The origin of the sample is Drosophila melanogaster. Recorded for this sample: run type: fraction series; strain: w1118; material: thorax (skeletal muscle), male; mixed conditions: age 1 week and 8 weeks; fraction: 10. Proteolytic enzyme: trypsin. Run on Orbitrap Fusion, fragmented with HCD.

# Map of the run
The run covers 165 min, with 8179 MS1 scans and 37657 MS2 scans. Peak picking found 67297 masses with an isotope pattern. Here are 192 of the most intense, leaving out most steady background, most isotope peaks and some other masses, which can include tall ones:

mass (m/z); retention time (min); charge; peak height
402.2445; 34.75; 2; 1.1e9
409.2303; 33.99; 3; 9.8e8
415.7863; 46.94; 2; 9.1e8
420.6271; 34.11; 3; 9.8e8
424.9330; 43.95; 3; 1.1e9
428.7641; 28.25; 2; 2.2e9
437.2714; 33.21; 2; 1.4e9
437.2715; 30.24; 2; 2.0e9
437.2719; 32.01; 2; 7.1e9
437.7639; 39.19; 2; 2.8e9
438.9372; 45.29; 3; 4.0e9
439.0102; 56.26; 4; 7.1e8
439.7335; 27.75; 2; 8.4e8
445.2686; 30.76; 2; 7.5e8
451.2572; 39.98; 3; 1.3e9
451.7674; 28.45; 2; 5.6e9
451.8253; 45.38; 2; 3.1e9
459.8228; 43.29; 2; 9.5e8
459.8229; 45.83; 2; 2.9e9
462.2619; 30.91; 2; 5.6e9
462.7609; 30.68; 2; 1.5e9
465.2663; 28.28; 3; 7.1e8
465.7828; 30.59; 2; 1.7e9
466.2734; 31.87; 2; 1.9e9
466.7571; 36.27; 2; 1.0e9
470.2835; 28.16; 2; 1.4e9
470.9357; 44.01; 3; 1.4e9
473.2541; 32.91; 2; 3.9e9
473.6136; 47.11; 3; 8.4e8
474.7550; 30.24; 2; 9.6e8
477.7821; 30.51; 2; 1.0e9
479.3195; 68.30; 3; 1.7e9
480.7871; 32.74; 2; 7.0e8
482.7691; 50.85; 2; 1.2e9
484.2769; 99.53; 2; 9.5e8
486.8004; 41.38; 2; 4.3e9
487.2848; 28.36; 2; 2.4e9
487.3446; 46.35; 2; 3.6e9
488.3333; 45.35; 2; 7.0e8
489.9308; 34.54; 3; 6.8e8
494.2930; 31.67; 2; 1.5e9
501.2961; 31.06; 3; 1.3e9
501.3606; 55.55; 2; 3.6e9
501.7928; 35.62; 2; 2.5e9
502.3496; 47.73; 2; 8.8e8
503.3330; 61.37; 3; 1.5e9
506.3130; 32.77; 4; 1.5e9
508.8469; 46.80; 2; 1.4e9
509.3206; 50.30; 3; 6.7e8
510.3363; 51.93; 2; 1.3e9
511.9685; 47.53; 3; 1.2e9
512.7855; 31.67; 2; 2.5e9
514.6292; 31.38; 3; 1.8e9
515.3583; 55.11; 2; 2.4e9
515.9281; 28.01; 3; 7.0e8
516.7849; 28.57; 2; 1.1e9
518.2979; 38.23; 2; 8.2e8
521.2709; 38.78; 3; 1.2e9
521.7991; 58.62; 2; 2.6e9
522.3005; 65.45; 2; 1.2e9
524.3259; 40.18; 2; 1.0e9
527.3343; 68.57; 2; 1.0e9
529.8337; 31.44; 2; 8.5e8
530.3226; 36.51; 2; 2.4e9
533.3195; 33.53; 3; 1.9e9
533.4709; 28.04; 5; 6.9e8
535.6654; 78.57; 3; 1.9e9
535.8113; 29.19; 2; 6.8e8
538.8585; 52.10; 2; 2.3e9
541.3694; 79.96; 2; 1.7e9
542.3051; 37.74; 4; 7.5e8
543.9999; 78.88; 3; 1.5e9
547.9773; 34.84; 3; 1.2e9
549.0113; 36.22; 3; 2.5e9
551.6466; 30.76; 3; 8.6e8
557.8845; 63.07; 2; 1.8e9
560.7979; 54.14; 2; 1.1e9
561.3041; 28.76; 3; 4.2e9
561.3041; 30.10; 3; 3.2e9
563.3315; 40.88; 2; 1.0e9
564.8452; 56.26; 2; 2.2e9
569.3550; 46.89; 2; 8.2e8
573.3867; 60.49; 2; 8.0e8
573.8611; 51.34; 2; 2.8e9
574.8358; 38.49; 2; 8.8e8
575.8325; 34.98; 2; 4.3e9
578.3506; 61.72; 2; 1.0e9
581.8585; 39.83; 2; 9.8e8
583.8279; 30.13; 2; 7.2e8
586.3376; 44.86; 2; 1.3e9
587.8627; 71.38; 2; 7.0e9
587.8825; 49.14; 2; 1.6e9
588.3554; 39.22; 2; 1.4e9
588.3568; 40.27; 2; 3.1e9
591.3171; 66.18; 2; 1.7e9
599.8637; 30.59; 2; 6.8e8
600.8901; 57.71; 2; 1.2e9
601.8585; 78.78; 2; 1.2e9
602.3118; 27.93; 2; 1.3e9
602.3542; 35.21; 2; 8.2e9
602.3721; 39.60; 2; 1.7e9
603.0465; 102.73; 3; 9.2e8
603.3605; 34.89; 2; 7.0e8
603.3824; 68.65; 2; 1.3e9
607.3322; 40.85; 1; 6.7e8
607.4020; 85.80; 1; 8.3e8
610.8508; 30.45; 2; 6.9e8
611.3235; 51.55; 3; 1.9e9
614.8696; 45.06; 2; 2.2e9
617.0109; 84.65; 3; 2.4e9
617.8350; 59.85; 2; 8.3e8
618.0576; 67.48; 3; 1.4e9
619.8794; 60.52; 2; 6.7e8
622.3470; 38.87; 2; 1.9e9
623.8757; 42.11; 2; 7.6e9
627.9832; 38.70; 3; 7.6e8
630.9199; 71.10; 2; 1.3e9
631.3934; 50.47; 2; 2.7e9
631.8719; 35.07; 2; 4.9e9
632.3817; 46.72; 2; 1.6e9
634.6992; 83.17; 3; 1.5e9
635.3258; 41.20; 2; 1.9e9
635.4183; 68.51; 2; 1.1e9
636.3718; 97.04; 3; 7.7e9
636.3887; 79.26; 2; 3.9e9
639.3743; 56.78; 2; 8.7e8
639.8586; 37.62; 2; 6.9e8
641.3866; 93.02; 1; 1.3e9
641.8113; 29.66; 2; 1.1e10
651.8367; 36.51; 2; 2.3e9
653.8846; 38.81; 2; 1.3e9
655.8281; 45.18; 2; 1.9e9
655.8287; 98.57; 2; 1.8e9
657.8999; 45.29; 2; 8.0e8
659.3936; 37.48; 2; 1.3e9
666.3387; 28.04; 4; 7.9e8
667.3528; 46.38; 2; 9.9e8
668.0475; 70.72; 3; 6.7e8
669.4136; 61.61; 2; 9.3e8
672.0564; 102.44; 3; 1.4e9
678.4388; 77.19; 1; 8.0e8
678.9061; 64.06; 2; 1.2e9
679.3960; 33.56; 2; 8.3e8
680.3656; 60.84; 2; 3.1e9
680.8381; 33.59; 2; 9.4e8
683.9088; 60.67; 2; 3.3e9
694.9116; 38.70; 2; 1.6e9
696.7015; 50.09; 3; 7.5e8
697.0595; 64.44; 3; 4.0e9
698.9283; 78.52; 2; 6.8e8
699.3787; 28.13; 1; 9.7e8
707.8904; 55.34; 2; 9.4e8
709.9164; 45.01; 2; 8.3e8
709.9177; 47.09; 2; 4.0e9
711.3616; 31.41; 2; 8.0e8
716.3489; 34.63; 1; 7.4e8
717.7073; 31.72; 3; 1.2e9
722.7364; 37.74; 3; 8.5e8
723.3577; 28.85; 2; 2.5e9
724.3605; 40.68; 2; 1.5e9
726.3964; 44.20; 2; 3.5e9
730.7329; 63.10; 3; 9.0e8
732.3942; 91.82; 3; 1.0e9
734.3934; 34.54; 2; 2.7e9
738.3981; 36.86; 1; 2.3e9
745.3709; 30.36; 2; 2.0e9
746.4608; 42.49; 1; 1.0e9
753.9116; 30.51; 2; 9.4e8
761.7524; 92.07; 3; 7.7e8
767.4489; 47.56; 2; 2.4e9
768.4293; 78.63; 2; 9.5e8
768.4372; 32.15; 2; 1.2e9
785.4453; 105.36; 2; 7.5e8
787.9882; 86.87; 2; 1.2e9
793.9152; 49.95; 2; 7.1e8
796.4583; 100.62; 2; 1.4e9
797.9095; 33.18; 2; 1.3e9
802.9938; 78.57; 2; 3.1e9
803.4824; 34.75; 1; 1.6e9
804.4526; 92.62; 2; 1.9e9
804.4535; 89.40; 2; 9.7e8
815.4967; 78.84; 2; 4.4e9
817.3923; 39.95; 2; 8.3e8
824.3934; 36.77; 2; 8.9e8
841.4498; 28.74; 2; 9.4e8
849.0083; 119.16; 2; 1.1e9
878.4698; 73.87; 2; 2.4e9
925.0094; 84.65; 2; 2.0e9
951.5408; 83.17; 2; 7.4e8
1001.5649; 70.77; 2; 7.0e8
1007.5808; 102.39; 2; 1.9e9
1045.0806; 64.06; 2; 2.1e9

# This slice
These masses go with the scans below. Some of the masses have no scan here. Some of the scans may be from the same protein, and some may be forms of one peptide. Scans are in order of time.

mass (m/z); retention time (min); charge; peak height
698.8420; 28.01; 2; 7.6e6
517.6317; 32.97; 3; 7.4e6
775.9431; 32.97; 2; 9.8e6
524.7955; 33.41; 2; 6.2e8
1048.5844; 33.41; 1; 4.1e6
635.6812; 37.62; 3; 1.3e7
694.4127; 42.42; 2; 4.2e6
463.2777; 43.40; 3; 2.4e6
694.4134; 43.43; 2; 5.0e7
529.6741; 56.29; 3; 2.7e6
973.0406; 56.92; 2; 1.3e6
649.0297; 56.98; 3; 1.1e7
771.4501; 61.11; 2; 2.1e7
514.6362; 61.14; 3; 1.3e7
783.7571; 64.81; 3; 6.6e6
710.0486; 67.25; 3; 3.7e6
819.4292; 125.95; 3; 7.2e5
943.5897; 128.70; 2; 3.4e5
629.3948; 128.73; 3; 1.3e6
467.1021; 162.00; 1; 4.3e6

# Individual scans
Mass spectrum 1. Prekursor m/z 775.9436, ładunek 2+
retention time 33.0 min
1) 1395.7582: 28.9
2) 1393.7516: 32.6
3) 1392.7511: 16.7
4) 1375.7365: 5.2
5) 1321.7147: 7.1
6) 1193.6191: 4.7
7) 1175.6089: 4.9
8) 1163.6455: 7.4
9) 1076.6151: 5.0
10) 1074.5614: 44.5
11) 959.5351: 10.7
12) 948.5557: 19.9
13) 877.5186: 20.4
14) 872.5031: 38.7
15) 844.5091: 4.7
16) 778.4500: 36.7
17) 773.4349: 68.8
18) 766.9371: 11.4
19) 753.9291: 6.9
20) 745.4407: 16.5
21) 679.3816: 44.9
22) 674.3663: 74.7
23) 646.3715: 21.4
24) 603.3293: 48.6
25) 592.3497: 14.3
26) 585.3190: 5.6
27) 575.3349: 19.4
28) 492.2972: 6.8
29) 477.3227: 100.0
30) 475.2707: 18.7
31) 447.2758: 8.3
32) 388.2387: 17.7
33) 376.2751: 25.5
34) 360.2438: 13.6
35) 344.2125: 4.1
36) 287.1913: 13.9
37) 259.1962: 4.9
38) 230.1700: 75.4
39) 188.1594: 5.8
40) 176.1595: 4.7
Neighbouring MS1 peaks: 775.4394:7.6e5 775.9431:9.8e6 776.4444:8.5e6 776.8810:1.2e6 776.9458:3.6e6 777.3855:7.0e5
Peptide: (+229.16)-GTSQAVVSDTK(+229.16), probability 0.99
Identified fragments: 376.2751 y1; 477.3227 y2; 592.3497 y3; 679.3816 y4; 778.4500 y5; 877.5186 y6; 948.5557 y7; 1076.6151 y8; 1163.6455 y9; 287.1913 b1; 388.2387 b2; 475.2707 b3; 603.3293 b4; 674.3663 b5; 773.4349 b6; 872.5031 b7; 959.5351 b8; 1074.5614 b9; 1175.6089 b10; 585.3190 b4-H2O; 259.1962 a1; 360.2438 a2; 447.2758 a3; 575.3349 a4; 646.3715 a5; 745.4407 a6; 844.5091 a7; 766.9371 parent-H2O²⁺; 230.1700 whole tag

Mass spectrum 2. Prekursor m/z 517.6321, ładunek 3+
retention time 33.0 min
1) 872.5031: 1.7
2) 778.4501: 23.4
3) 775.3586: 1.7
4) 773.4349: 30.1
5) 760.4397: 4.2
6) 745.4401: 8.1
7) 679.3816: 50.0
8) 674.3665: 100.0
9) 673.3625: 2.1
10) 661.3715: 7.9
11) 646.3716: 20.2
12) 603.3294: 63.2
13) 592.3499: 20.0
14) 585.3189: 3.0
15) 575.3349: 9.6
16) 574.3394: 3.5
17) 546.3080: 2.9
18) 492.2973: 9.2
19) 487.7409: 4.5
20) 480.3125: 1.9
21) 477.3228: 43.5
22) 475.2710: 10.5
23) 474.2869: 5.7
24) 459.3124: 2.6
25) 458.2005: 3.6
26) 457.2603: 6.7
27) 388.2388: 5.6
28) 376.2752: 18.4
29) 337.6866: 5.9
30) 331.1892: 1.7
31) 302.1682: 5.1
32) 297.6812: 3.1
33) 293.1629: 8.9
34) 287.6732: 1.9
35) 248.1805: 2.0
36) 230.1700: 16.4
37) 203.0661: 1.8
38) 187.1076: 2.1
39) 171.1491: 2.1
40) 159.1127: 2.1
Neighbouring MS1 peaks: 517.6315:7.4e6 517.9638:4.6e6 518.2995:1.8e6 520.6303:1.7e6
The same neutral mass as scan 1, at another charge and at about the same time. Recurring here: that scan's b5, b6, b7, y1, y2, y3, y4 and y5.
Peptide: (+229.16)-GTSQAVVSDTK(+229.16), probability 0.99
Identified fragments: 376.2752 y1; 477.3228 y2; 592.3499 y3; 679.3816 y4; 778.4501 y5; 388.2388 b2; 475.2710 b3; 603.3294 b4; 674.3665 b5; 773.4349 b6; 872.5031 b7; 459.3124 y2-H2O; 574.3394 y3-H2O; 287.6732 y3-H2O²⁺; 661.3715 y4-H2O; 331.1892 y4-H2O²⁺; 760.4397 y5-H2O; 457.2603 b3-H2O; 585.3189 b4-H2O; 575.3349 a4; 646.3716 a5; 745.4401 a6; 159.1127 VS-CO internal; 187.1076 VS internal; 203.0661 SD internal; 230.1700 whole tag

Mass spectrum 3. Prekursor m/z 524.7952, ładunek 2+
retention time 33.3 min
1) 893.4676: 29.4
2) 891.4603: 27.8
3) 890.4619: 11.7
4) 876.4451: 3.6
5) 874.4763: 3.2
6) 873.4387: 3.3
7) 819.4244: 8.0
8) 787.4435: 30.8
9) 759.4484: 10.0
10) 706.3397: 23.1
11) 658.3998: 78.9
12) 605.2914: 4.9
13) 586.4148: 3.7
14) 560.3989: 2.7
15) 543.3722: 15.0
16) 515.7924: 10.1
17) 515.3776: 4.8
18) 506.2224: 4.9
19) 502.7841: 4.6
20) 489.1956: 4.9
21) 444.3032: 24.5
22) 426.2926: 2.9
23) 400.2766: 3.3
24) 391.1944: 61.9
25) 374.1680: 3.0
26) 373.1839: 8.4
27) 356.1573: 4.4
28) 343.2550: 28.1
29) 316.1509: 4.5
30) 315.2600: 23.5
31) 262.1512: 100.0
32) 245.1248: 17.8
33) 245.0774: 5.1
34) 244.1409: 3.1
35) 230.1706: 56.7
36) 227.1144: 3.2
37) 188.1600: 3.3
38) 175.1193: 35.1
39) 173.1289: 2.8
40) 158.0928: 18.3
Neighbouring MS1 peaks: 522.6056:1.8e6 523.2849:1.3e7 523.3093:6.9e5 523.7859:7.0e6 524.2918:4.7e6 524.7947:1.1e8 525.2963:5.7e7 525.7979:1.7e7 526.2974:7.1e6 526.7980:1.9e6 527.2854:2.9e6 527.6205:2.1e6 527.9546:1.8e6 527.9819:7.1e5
Peptide: (+229.16)-ITVDESR, probability 0.99
Identified fragments: 175.1193 y1; 262.1512 y2; 391.1944 y3; 506.2224 y4; 605.2914 y5; 706.3397 y6; 343.2550 b1; 444.3032 b2; 543.3722 b3; 658.3998 b4; 787.4435 b5; 874.4763 b6; 158.0928 y1-NH3; 244.1409 y2-H2O; 245.1248 y2-NH3; 373.1839 y3-H2O; 374.1680 y3-NH3; 489.1956 y4-NH3; 426.2926 b2-H2O; 315.2600 a1; 515.3776 a3; 759.4484 a5; 515.7924 parent-H2O²⁺; 245.0774 DE internal; 316.1509 TVD internal; 230.1706 whole tag

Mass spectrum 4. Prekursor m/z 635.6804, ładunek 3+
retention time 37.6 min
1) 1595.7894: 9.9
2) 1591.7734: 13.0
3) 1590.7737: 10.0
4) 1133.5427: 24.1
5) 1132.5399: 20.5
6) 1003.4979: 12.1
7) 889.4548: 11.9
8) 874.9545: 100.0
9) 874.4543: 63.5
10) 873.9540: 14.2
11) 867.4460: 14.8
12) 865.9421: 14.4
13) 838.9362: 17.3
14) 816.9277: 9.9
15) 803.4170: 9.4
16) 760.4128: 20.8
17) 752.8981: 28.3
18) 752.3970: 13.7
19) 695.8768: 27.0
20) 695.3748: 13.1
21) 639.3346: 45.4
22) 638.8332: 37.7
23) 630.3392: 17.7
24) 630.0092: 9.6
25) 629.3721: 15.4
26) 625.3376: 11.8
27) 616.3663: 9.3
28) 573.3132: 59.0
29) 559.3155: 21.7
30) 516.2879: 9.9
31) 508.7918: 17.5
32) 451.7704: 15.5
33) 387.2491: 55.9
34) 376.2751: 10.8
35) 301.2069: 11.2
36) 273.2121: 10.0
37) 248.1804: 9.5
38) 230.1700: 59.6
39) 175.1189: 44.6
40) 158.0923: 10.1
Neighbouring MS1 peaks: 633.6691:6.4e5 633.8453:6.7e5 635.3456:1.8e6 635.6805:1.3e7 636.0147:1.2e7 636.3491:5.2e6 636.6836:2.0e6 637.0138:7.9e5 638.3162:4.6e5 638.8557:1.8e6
Peptide: (+229.16)-AK(+229.16)DENEMLNQVR, probability 0.99
Identified fragments: 175.1189 y1; 516.2879 y4; 629.3721 y5; 760.4128 y6; 889.4548 y7; 1003.4979 y8; 1132.5399 y9; 301.2069 b1; 387.2491 b3²⁺; 451.7704 b4²⁺; 508.7918 b5²⁺; 573.3132 b6²⁺; 638.8332 b7²⁺; 695.3748 b8²⁺; 752.3970 b9²⁺; 158.0923 y1-NH3; 273.2121 a1; 630.0092 parent-NH3³⁺; 230.1700 whole tag; 630.3392 parent-NH3³⁺ iso1; 639.3346 b7²⁺ iso1; 1133.5427 y9 iso1

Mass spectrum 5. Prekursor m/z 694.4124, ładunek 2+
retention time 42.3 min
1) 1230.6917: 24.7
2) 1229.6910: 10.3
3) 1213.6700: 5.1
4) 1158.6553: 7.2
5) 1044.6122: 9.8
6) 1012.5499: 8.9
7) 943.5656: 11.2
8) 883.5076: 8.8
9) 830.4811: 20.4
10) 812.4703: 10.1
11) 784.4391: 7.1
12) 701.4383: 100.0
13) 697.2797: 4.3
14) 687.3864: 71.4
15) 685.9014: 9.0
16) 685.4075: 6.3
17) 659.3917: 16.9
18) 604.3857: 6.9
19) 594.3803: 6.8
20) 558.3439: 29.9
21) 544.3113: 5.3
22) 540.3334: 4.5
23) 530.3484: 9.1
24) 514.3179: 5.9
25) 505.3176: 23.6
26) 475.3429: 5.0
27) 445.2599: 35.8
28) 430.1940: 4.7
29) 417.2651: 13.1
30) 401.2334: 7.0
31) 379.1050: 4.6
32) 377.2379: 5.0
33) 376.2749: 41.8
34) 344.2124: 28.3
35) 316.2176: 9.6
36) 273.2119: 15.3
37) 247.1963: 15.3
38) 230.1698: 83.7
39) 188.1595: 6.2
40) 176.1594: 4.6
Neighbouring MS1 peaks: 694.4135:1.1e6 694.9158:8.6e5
Peptide: (+229.16)-NTLEPVEK(+229.16), probability 0.99
Identified fragments: 376.2749 y1; 505.3176 y2; 604.3857 y3; 701.4383 y4; 830.4811 y5; 943.5656 y6; 1044.6122 y7; 344.2124 b1; 445.2599 b2; 558.3439 b3; 687.3864 b4; 784.4391 b5; 883.5076 b6; 1012.5499 b7; 812.4703 y5-H2O; 540.3334 b3-H2O; 316.2176 a1; 417.2651 a2; 530.3484 a3; 659.3917 a4; 685.4075 parent-H2O²⁺; 685.9014 parent-NH3²⁺; 230.1698 whole tag

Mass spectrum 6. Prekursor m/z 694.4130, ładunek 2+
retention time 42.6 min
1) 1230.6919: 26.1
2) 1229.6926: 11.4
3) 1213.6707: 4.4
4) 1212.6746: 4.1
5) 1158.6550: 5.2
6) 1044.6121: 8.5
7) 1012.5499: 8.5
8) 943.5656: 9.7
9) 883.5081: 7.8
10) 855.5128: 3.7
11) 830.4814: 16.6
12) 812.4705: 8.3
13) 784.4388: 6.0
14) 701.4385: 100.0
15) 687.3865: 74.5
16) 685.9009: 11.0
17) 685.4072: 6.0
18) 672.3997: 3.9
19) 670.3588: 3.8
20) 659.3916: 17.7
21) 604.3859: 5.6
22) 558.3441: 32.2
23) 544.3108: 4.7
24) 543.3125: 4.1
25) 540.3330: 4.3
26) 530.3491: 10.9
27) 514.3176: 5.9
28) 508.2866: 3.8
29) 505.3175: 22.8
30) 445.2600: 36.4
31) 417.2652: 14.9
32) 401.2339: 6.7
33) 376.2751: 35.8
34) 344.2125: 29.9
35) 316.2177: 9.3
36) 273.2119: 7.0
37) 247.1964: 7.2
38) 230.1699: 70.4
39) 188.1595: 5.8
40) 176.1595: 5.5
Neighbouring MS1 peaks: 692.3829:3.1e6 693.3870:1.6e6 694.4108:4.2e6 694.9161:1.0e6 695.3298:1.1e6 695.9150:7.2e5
The same precursor as scan 5 and at about the same time. The peaks in common include that scan's b7, y1, y2, y3, y4, y5, y6 and y7.
Peptide: (+229.16)-NTLEPVEK(+229.16), probability 0.99
Identified fragments: 376.2751 y1; 505.3175 y2; 604.3859 y3; 701.4385 y4; 830.4814 y5; 943.5656 y6; 1044.6121 y7; 344.2125 b1; 445.2600 b2; 558.3441 b3; 687.3865 b4; 784.4388 b5; 883.5081 b6; 1012.5499 b7; 812.4705 y5-H2O; 540.3330 b3-H2O; 670.3588 b4-NH3; 316.2177 a1; 417.2652 a2; 530.3491 a3; 659.3916 a4; 855.5128 a6; 685.4072 parent-H2O²⁺; 685.9009 parent-NH3²⁺; 230.1699 whole tag

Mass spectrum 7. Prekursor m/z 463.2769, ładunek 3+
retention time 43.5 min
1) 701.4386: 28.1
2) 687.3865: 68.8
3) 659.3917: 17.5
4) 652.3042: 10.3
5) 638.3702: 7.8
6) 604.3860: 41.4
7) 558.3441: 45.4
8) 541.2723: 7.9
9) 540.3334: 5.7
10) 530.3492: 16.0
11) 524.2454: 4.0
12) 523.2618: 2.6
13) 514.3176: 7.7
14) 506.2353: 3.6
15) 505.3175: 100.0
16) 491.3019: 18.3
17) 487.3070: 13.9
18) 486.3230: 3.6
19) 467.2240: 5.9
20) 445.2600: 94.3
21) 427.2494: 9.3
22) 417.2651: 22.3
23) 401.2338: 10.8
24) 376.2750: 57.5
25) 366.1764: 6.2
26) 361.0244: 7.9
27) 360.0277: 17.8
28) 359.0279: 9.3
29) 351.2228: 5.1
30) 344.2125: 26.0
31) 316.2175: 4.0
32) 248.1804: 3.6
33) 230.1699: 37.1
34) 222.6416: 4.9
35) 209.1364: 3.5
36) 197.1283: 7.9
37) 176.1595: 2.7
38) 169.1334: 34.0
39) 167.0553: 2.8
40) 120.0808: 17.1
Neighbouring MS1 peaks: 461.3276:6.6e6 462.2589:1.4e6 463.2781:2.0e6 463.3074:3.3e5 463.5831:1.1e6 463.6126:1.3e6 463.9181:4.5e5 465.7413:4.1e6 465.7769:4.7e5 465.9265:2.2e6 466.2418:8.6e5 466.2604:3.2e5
Same neutral mass as scan 5, at another charge. Recurring here: that scan's b1, b2, b3, b4, y1, y2, y3 and y4.
Peptide: (+229.16)-NTLEPVEK(+229.16), probability 0.99
Identified fragments: 376.2750 y1; 505.3175 y2; 604.3860 y3; 701.4386 y4; 351.2228 y4²⁺; 344.2125 b1; 445.2600 b2; 558.3441 b3; 687.3865 b4; 487.3070 y2-H2O; 427.2494 b2-H2O; 540.3334 b3-H2O; 316.2175 a1; 417.2651 a2; 530.3492 a3; 659.3917 a4; 169.1334 PV-CO internal; 197.1283 PV internal; 230.1699 whole tag

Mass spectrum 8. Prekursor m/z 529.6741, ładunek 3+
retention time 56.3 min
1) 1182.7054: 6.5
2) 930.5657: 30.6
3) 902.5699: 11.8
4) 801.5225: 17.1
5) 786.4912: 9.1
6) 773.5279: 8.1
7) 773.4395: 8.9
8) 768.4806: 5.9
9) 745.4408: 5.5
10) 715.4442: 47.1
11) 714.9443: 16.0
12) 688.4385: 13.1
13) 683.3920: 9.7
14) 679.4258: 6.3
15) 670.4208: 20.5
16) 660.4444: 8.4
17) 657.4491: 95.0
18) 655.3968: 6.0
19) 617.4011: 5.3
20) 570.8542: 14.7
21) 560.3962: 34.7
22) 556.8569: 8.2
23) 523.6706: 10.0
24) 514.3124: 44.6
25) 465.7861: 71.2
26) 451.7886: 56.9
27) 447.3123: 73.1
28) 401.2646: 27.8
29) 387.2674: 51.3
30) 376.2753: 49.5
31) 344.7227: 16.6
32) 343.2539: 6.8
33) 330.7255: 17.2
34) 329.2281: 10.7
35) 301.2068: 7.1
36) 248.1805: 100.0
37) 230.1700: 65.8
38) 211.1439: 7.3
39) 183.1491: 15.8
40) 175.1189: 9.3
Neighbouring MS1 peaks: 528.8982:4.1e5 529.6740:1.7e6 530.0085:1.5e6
Peptide: (+229.16)-VEK(+229.16)DPLAK(+229.16), probability 0.99
Identified fragments: 376.2753 y1; 447.3123 y2; 560.3962 y3; 657.4491 y4; 329.2281 y4²⁺; 930.5657 b4; 465.7861 b4²⁺; 514.3124 b5²⁺; 570.8542 b6²⁺; 556.8569 y6-NH3²⁺; 902.5699 a4; 523.6706 parent-H2O³⁺; 183.1491 PL-CO internal; 211.1439 PL internal; 230.1700 whole tag

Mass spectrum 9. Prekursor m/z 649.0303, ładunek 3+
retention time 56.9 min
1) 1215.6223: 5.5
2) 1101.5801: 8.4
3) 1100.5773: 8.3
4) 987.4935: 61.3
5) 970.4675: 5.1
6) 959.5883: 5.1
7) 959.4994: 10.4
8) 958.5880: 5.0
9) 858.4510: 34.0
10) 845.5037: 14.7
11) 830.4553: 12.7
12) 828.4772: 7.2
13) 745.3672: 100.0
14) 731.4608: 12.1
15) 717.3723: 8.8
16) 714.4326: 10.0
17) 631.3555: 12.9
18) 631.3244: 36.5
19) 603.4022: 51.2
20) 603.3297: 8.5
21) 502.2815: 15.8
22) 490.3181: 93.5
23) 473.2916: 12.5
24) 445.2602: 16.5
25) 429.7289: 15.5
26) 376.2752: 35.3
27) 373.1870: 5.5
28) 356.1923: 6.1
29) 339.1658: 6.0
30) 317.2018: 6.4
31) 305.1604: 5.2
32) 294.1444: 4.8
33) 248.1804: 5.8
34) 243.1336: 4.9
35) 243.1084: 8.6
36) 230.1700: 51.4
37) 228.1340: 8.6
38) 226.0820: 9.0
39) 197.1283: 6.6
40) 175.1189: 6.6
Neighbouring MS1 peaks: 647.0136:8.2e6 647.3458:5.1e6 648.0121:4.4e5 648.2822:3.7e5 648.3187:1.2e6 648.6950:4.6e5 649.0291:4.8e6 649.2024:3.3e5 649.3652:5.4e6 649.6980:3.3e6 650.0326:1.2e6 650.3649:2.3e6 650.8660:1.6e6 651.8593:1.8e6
Peptide: (+229.16)-SQGENLELNQLNK(+229.16), probability 0.99
Identified fragments: 376.2752 y1; 490.3181 y2; 603.4022 y3; 731.4608 y4; 845.5037 y5; 958.5880 y6; 317.2018 b1; 445.2602 b2; 502.2815 b3; 631.3244 b4; 745.3672 b5; 858.4510 b6; 987.4935 b7; 1100.5773 b8; 473.2916 y2-NH3; 714.4326 y4-NH3; 828.4772 y5-NH3; 970.4675 b7-NH3; 603.3297 a4; 717.3723 a5; 830.4553 a6; 959.4994 a7; 228.1340 NL internal; 243.1084 NQ internal; 243.1336 LE internal; 356.1923 LNQ internal; 230.1700 whole tag; 959.5883 y6 iso1; 1101.5801 b8 iso1

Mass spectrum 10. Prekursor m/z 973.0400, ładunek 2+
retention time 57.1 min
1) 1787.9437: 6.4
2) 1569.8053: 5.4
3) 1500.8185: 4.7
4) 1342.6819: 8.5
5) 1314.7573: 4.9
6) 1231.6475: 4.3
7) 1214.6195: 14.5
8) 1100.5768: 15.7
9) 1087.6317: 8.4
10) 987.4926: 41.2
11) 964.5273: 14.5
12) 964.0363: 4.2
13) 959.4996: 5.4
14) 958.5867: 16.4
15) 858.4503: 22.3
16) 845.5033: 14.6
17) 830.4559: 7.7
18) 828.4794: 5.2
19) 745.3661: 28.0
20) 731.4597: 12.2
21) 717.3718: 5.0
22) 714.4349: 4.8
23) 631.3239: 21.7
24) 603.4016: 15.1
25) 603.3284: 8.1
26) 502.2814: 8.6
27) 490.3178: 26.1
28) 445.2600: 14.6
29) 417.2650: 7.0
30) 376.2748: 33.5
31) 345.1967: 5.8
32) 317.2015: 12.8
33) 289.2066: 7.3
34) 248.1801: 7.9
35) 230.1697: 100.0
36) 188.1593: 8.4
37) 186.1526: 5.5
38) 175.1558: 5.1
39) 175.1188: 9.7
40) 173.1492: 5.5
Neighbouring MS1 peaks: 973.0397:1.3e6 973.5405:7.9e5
The same neutral mass as scan 9, in a different charge state and at about the same time. Recurring here: that scan's b7, b8, y1, y2, y3, y4, y5 and y6.
Peptide: (+229.16)-SQGENLELNQLNK(+229.16), probability 0.99
Identified fragments: 376.2748 y1; 490.3178 y2; 603.4016 y3; 731.4597 y4; 845.5033 y5; 958.5867 y6; 1087.6317 y7; 1314.7573 y9; 1500.8185 y11; 317.2015 b1; 445.2600 b2; 502.2814 b3; 631.3239 b4; 745.3661 b5; 858.4503 b6; 987.4926 b7; 1100.5768 b8; 1214.6195 b9; 1342.6819 b10; 1569.8053 b12; 714.4349 y4-NH3; 828.4794 y5-NH3; 289.2066 a1; 417.2650 a2; 603.3284 a4; 717.3718 a5; 830.4559 a6; 959.4996 a7; 964.0363 parent-H2O²⁺; 964.5273 parent-NH3²⁺; 230.1697 whole tag

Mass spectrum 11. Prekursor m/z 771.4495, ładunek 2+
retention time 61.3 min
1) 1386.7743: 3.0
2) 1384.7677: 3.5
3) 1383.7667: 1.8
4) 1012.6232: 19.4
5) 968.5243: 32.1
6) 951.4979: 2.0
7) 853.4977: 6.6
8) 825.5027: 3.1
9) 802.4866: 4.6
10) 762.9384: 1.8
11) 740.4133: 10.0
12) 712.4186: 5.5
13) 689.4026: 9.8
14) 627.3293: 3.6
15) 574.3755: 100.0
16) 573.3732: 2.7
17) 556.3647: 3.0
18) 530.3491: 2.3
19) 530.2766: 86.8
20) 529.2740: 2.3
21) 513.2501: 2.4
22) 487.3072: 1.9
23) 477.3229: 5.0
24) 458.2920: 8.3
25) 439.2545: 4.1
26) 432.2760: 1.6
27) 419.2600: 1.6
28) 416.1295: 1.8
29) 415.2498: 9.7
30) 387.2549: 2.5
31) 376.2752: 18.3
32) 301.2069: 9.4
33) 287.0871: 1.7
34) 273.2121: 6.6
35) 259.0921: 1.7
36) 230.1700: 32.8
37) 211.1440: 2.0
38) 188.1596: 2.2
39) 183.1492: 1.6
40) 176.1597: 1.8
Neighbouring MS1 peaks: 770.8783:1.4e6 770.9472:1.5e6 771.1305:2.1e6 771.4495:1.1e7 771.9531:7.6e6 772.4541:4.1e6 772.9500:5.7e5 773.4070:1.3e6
Peptide: (+229.16)-ANDPLLDPTK(+229.16), probability 0.99
Identified fragments: 376.2752 y1; 477.3229 y2; 574.3755 y3; 689.4026 y4; 802.4866 y5; 458.2920 y6²⁺; 1012.6232 y7; 301.2069 b1; 415.2498 b2; 530.2766 b3; 627.3293 b4; 740.4133 b5; 853.4977 b6; 968.5243 b7; 556.3647 y3-H2O; 513.2501 b3-NH3; 951.4979 b7-NH3; 273.2121 a1; 387.2549 a2; 712.4186 a5; 825.5027 a6; 762.9384 parent-NH3²⁺; 183.1492 PL-CO internal; 211.1440 PL internal; 439.2545 DPLL internal; 230.1700 whole tag

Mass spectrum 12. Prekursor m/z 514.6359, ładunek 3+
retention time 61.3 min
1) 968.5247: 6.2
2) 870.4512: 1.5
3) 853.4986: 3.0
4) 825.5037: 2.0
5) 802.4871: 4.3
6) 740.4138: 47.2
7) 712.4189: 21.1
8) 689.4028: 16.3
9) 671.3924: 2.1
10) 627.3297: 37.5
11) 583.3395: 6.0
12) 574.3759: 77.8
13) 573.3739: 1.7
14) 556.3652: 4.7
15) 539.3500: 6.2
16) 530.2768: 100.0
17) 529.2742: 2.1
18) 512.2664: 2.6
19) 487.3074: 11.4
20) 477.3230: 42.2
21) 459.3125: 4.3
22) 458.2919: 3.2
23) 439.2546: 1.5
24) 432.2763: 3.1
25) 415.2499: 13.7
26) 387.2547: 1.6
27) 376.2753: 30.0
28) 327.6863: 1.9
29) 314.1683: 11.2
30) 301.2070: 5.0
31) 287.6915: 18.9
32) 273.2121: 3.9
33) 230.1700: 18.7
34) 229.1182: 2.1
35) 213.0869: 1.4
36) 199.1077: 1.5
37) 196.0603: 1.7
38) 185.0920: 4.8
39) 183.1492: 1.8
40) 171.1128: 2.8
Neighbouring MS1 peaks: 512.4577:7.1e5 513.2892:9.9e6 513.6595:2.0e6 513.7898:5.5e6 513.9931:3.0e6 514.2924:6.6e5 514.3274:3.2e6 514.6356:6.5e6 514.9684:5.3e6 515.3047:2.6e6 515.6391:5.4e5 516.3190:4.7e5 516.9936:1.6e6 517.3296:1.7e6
Same neutral mass as scan 11, at another charge and at about the same time. Recurring here: that scan's b6, b7, y1, y2, y3, y4, y5 and y6²⁺.
Peptide: (+229.16)-ANDPLLDPTK(+229.16), probability 0.99
Identified fragments: 376.2753 y1; 477.3230 y2; 574.3759 y3; 287.6915 y3²⁺; 689.4028 y4; 802.4871 y5; 458.2919 y6²⁺; 301.2070 b1; 415.2499 b2; 530.2768 b3; 627.3297 b4; 740.4138 b5; 853.4986 b6; 968.5247 b7; 459.3125 y2-H2O; 556.3652 y3-H2O; 671.3924 y4-H2O; 512.2664 b3-H2O; 273.2121 a1; 387.2547 a2; 712.4189 a5; 825.5037 a6; 171.1128 PT-CO internal; 185.0920 DP-CO internal; 199.1077 PT internal; 213.0869 DP internal; 229.1182 LD internal; 439.2546 DPLL internal; 230.1700 whole tag

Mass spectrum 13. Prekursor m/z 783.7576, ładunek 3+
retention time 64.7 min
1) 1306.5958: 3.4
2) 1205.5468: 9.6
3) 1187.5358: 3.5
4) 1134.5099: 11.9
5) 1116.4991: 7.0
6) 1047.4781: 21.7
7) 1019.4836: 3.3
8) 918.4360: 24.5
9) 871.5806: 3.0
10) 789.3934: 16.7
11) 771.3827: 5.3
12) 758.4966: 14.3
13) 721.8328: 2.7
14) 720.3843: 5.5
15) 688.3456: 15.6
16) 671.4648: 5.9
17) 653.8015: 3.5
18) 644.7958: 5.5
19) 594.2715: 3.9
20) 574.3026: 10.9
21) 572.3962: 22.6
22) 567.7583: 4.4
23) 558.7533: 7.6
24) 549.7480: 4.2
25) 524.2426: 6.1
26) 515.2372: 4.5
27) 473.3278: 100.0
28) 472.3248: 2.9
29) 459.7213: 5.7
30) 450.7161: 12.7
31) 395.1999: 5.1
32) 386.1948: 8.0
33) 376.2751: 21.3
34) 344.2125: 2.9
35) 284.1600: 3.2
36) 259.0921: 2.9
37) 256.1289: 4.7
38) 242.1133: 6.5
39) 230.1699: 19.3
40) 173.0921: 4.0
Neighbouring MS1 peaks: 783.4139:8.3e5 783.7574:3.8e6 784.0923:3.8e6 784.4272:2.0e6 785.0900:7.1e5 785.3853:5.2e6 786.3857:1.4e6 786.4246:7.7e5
Peptide: (+229.16)-NTENTEESATATLSVVPK(+229.16), probability 0.99
Identified fragments: 376.2751 y1; 473.3278 y2; 572.3962 y3; 671.4648 y4; 758.4966 y5; 871.5806 y6; 344.2125 b1; 574.3026 b3; 688.3456 b4; 789.3934 b5; 918.4360 b6; 1047.4781 b7; 1134.5099 b8; 1205.5468 b9; 1306.5958 b10; 771.3827 b5-H2O; 1116.4991 b8-H2O; 1187.5358 b9-H2O; 1019.4836 a7; 173.0921 AT internal; 259.0921 EE internal; 230.1699 whole tag

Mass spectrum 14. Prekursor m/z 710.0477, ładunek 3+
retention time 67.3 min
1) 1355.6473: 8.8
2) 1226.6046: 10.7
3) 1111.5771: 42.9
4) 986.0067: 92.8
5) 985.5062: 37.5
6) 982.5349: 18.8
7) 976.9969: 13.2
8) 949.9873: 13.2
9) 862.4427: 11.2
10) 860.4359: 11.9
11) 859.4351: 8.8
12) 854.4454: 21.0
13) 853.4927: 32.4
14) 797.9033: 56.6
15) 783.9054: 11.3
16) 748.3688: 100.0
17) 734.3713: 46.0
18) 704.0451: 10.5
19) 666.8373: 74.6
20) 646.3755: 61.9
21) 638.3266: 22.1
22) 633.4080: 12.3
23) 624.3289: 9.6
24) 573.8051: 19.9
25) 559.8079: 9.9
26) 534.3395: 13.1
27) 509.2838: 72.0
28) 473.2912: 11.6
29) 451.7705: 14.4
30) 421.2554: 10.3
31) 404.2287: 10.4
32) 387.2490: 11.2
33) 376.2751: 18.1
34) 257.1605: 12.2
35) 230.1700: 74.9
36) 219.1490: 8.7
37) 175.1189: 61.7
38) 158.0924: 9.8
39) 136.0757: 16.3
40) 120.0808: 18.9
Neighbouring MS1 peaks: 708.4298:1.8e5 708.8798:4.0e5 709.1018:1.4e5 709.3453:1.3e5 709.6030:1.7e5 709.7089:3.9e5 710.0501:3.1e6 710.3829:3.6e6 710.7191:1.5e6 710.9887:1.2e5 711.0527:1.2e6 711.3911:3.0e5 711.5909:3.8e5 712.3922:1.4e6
Peptide: (+229.16)-GK(+229.16)EEDEEGYVLFVR, probability 0.99
Identified fragments: 175.1189 y1; 421.2554 y3; 534.3395 y4; 633.4080 y5; 853.4927 y7; 982.5349 y8; 1111.5771 y9; 1226.6046 y10; 1355.6473 y11; 387.2490 b3²⁺; 451.7705 b4²⁺; 509.2838 b5²⁺; 573.8051 b6²⁺; 638.3266 b7²⁺; 666.8373 b8²⁺; 748.3688 b9²⁺; 797.9033 b10²⁺; 854.4454 b11²⁺; 158.0924 y1-NH3; 257.1605 y2-NH3; 404.2287 y3-NH3; 704.0451 parent-H2O³⁺; 120.0808 imm(F); 136.0757 imm(Y); 230.1700 whole tag

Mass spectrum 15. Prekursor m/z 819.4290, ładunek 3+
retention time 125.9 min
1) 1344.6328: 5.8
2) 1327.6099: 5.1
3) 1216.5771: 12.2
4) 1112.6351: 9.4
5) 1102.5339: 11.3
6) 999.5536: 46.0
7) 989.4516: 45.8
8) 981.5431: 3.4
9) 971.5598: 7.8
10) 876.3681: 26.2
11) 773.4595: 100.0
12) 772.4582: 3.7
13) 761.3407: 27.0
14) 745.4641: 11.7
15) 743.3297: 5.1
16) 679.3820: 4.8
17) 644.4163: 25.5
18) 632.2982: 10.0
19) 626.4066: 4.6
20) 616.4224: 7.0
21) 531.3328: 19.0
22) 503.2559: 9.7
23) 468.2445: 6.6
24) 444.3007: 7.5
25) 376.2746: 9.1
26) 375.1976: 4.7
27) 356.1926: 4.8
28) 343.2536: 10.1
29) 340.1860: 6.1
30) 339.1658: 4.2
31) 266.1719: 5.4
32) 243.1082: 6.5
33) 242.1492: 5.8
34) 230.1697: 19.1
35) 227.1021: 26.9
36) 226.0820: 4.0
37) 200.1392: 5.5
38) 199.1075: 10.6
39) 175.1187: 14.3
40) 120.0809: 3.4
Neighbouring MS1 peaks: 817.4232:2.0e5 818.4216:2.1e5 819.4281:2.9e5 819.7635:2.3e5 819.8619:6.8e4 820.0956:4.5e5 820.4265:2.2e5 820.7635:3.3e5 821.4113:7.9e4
Peptide: (+229.16)-LTSLEPEIQNILDEEQAER, probability 0.99
Identified fragments: 175.1187 y1; 375.1976 y3; 503.2559 y4; 632.2982 y5; 761.3407 y6; 876.3681 y7; 989.4516 y8; 1102.5339 y9; 1216.5771 y10; 1344.6328 y11; 343.2536 b1; 444.3007 b2; 531.3328 b3; 644.4163 b4; 773.4595 b5; 999.5536 b7; 1112.6351 b8; 743.3297 y6-H2O; 1327.6099 y11-NH3; 626.4066 b4-H2O; 981.5431 b7-H2O; 616.4224 a4; 745.4641 a5; 971.5598 a7; 199.1075 EP-CO internal; 227.1021 EP internal; 242.1492 IQ internal; 243.1082 QN internal; 340.1860 LEP internal; 356.1926 IQN internal; 468.2445 PEIQ internal; 230.1697 whole tag

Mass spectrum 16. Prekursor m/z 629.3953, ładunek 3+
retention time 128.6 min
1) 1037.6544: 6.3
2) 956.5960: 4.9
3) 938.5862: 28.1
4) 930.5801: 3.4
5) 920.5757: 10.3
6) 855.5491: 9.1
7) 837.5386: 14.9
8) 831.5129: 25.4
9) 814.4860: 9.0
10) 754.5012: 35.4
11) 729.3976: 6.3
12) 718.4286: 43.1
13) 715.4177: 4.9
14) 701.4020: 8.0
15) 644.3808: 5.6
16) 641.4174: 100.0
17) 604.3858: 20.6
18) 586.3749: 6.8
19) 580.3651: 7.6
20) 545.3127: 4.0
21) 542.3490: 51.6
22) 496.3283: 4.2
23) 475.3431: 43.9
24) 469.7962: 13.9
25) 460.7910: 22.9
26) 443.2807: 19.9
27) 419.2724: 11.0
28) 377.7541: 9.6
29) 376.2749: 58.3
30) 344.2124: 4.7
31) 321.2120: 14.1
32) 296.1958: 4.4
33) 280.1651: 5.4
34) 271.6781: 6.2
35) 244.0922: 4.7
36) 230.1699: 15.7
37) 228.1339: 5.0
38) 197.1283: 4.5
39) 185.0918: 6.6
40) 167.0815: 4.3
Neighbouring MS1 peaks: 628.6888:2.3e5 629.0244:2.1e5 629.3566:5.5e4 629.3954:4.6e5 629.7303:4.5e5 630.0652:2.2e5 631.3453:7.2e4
Peptide: (+229.16)-NVVVLTTVLNEVK(+229.16), probability 0.99
Identified fragments: 376.2749 y1; 475.3431 y2; 604.3858 y3; 718.4286 y4; 831.5129 y5; 930.5801 y6; 344.2124 b1; 443.2807 b2; 542.3490 b3; 641.4174 b4; 754.5012 b5; 855.5491 b6; 956.5960 b7; 586.3749 y3-H2O; 701.4020 y4-NH3; 814.4860 y5-NH3; 837.5386 b6-H2O; 938.5862 b7-H2O; 1037.6544 b8-H2O; 228.1339 LN internal; 244.0922 NE internal; 230.1699 whole tag
Another precursor seems to contribute: (+229.16)-TDVVAM(+15.99)LDTLGFK(+229.16) (3+, m/z 628.69): 545.3127 b3; 580.3651 y3; 644.3808 b4; 715.4177 b5

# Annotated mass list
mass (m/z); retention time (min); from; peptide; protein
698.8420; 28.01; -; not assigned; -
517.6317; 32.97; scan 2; (+229.16)-GTSQAVVSDTK(+229.16); Wnk
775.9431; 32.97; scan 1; (+229.16)-GTSQAVVSDTK(+229.16); Wnk
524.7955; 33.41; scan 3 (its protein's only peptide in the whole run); (+229.16)-ITVDESR; Taldo (rests on one peptide)
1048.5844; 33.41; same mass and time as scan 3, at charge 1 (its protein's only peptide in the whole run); (+229.16)-ITVDESR; Taldo (rests on one peptide)
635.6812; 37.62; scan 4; (+229.16)-AK(+229.16)DENEMLNQVR; Dis3-RA
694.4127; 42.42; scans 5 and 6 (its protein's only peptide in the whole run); (+229.16)-NTLEPVEK(+229.16); Hsp68 (rests on one peptide)
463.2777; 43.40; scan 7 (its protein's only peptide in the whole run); (+229.16)-NTLEPVEK(+229.16); Hsp68 (rests on one peptide)
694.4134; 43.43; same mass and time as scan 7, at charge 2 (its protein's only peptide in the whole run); (+229.16)-NTLEPVEK(+229.16); Hsp68 (rests on one peptide)
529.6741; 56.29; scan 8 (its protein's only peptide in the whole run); (+229.16)-VEK(+229.16)DPLAK(+229.16); Uncharacterized protein, isoform A (Q9W4U0) (rests on one peptide)
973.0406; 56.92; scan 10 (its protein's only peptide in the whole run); (+229.16)-SQGENLELNQLNK(+229.16); eIF2A (rests on one peptide)
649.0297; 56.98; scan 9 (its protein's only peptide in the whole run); (+229.16)-SQGENLELNQLNK(+229.16); eIF2A (rests on one peptide)
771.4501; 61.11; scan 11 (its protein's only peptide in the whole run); (+229.16)-ANDPLLDPTK(+229.16); eIF3g1 (rests on one peptide)
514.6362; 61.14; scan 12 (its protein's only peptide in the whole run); (+229.16)-ANDPLLDPTK(+229.16); eIF3g1 (rests on one peptide)
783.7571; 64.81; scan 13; (+229.16)-NTENTEESATATLSVVPK(+229.16); Wnk
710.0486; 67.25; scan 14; (+229.16)-GK(+229.16)EEDEEGYVLFVR; Dis3-RA
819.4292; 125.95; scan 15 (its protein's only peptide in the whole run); (+229.16)-LTSLEPEIQNILDEEQAER; Rs1 (rests on one peptide)
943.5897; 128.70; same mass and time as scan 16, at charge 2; (+229.16)-NVVVLTTVLNEVK(+229.16); Dis3-RA
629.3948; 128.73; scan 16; (+229.16)-NVVVLTTVLNEVK(+229.16); Dis3-RA
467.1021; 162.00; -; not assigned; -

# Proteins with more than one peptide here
- Scans 1, 2 and 13: 2 peptides of Serine/threonine-protein kinase Wnk (Wnk, M9PGC5). These scans cover residues 229-239 and 1981-1998 of its 2462 residues.
- Scans 4, 14 and 16: 3 peptides of Exosome complex exonuclease RRP44 (Dis3-RA, I1WYH0). These scans cover residues 108-120, 350-361 and 874-887 of its 1005 residues.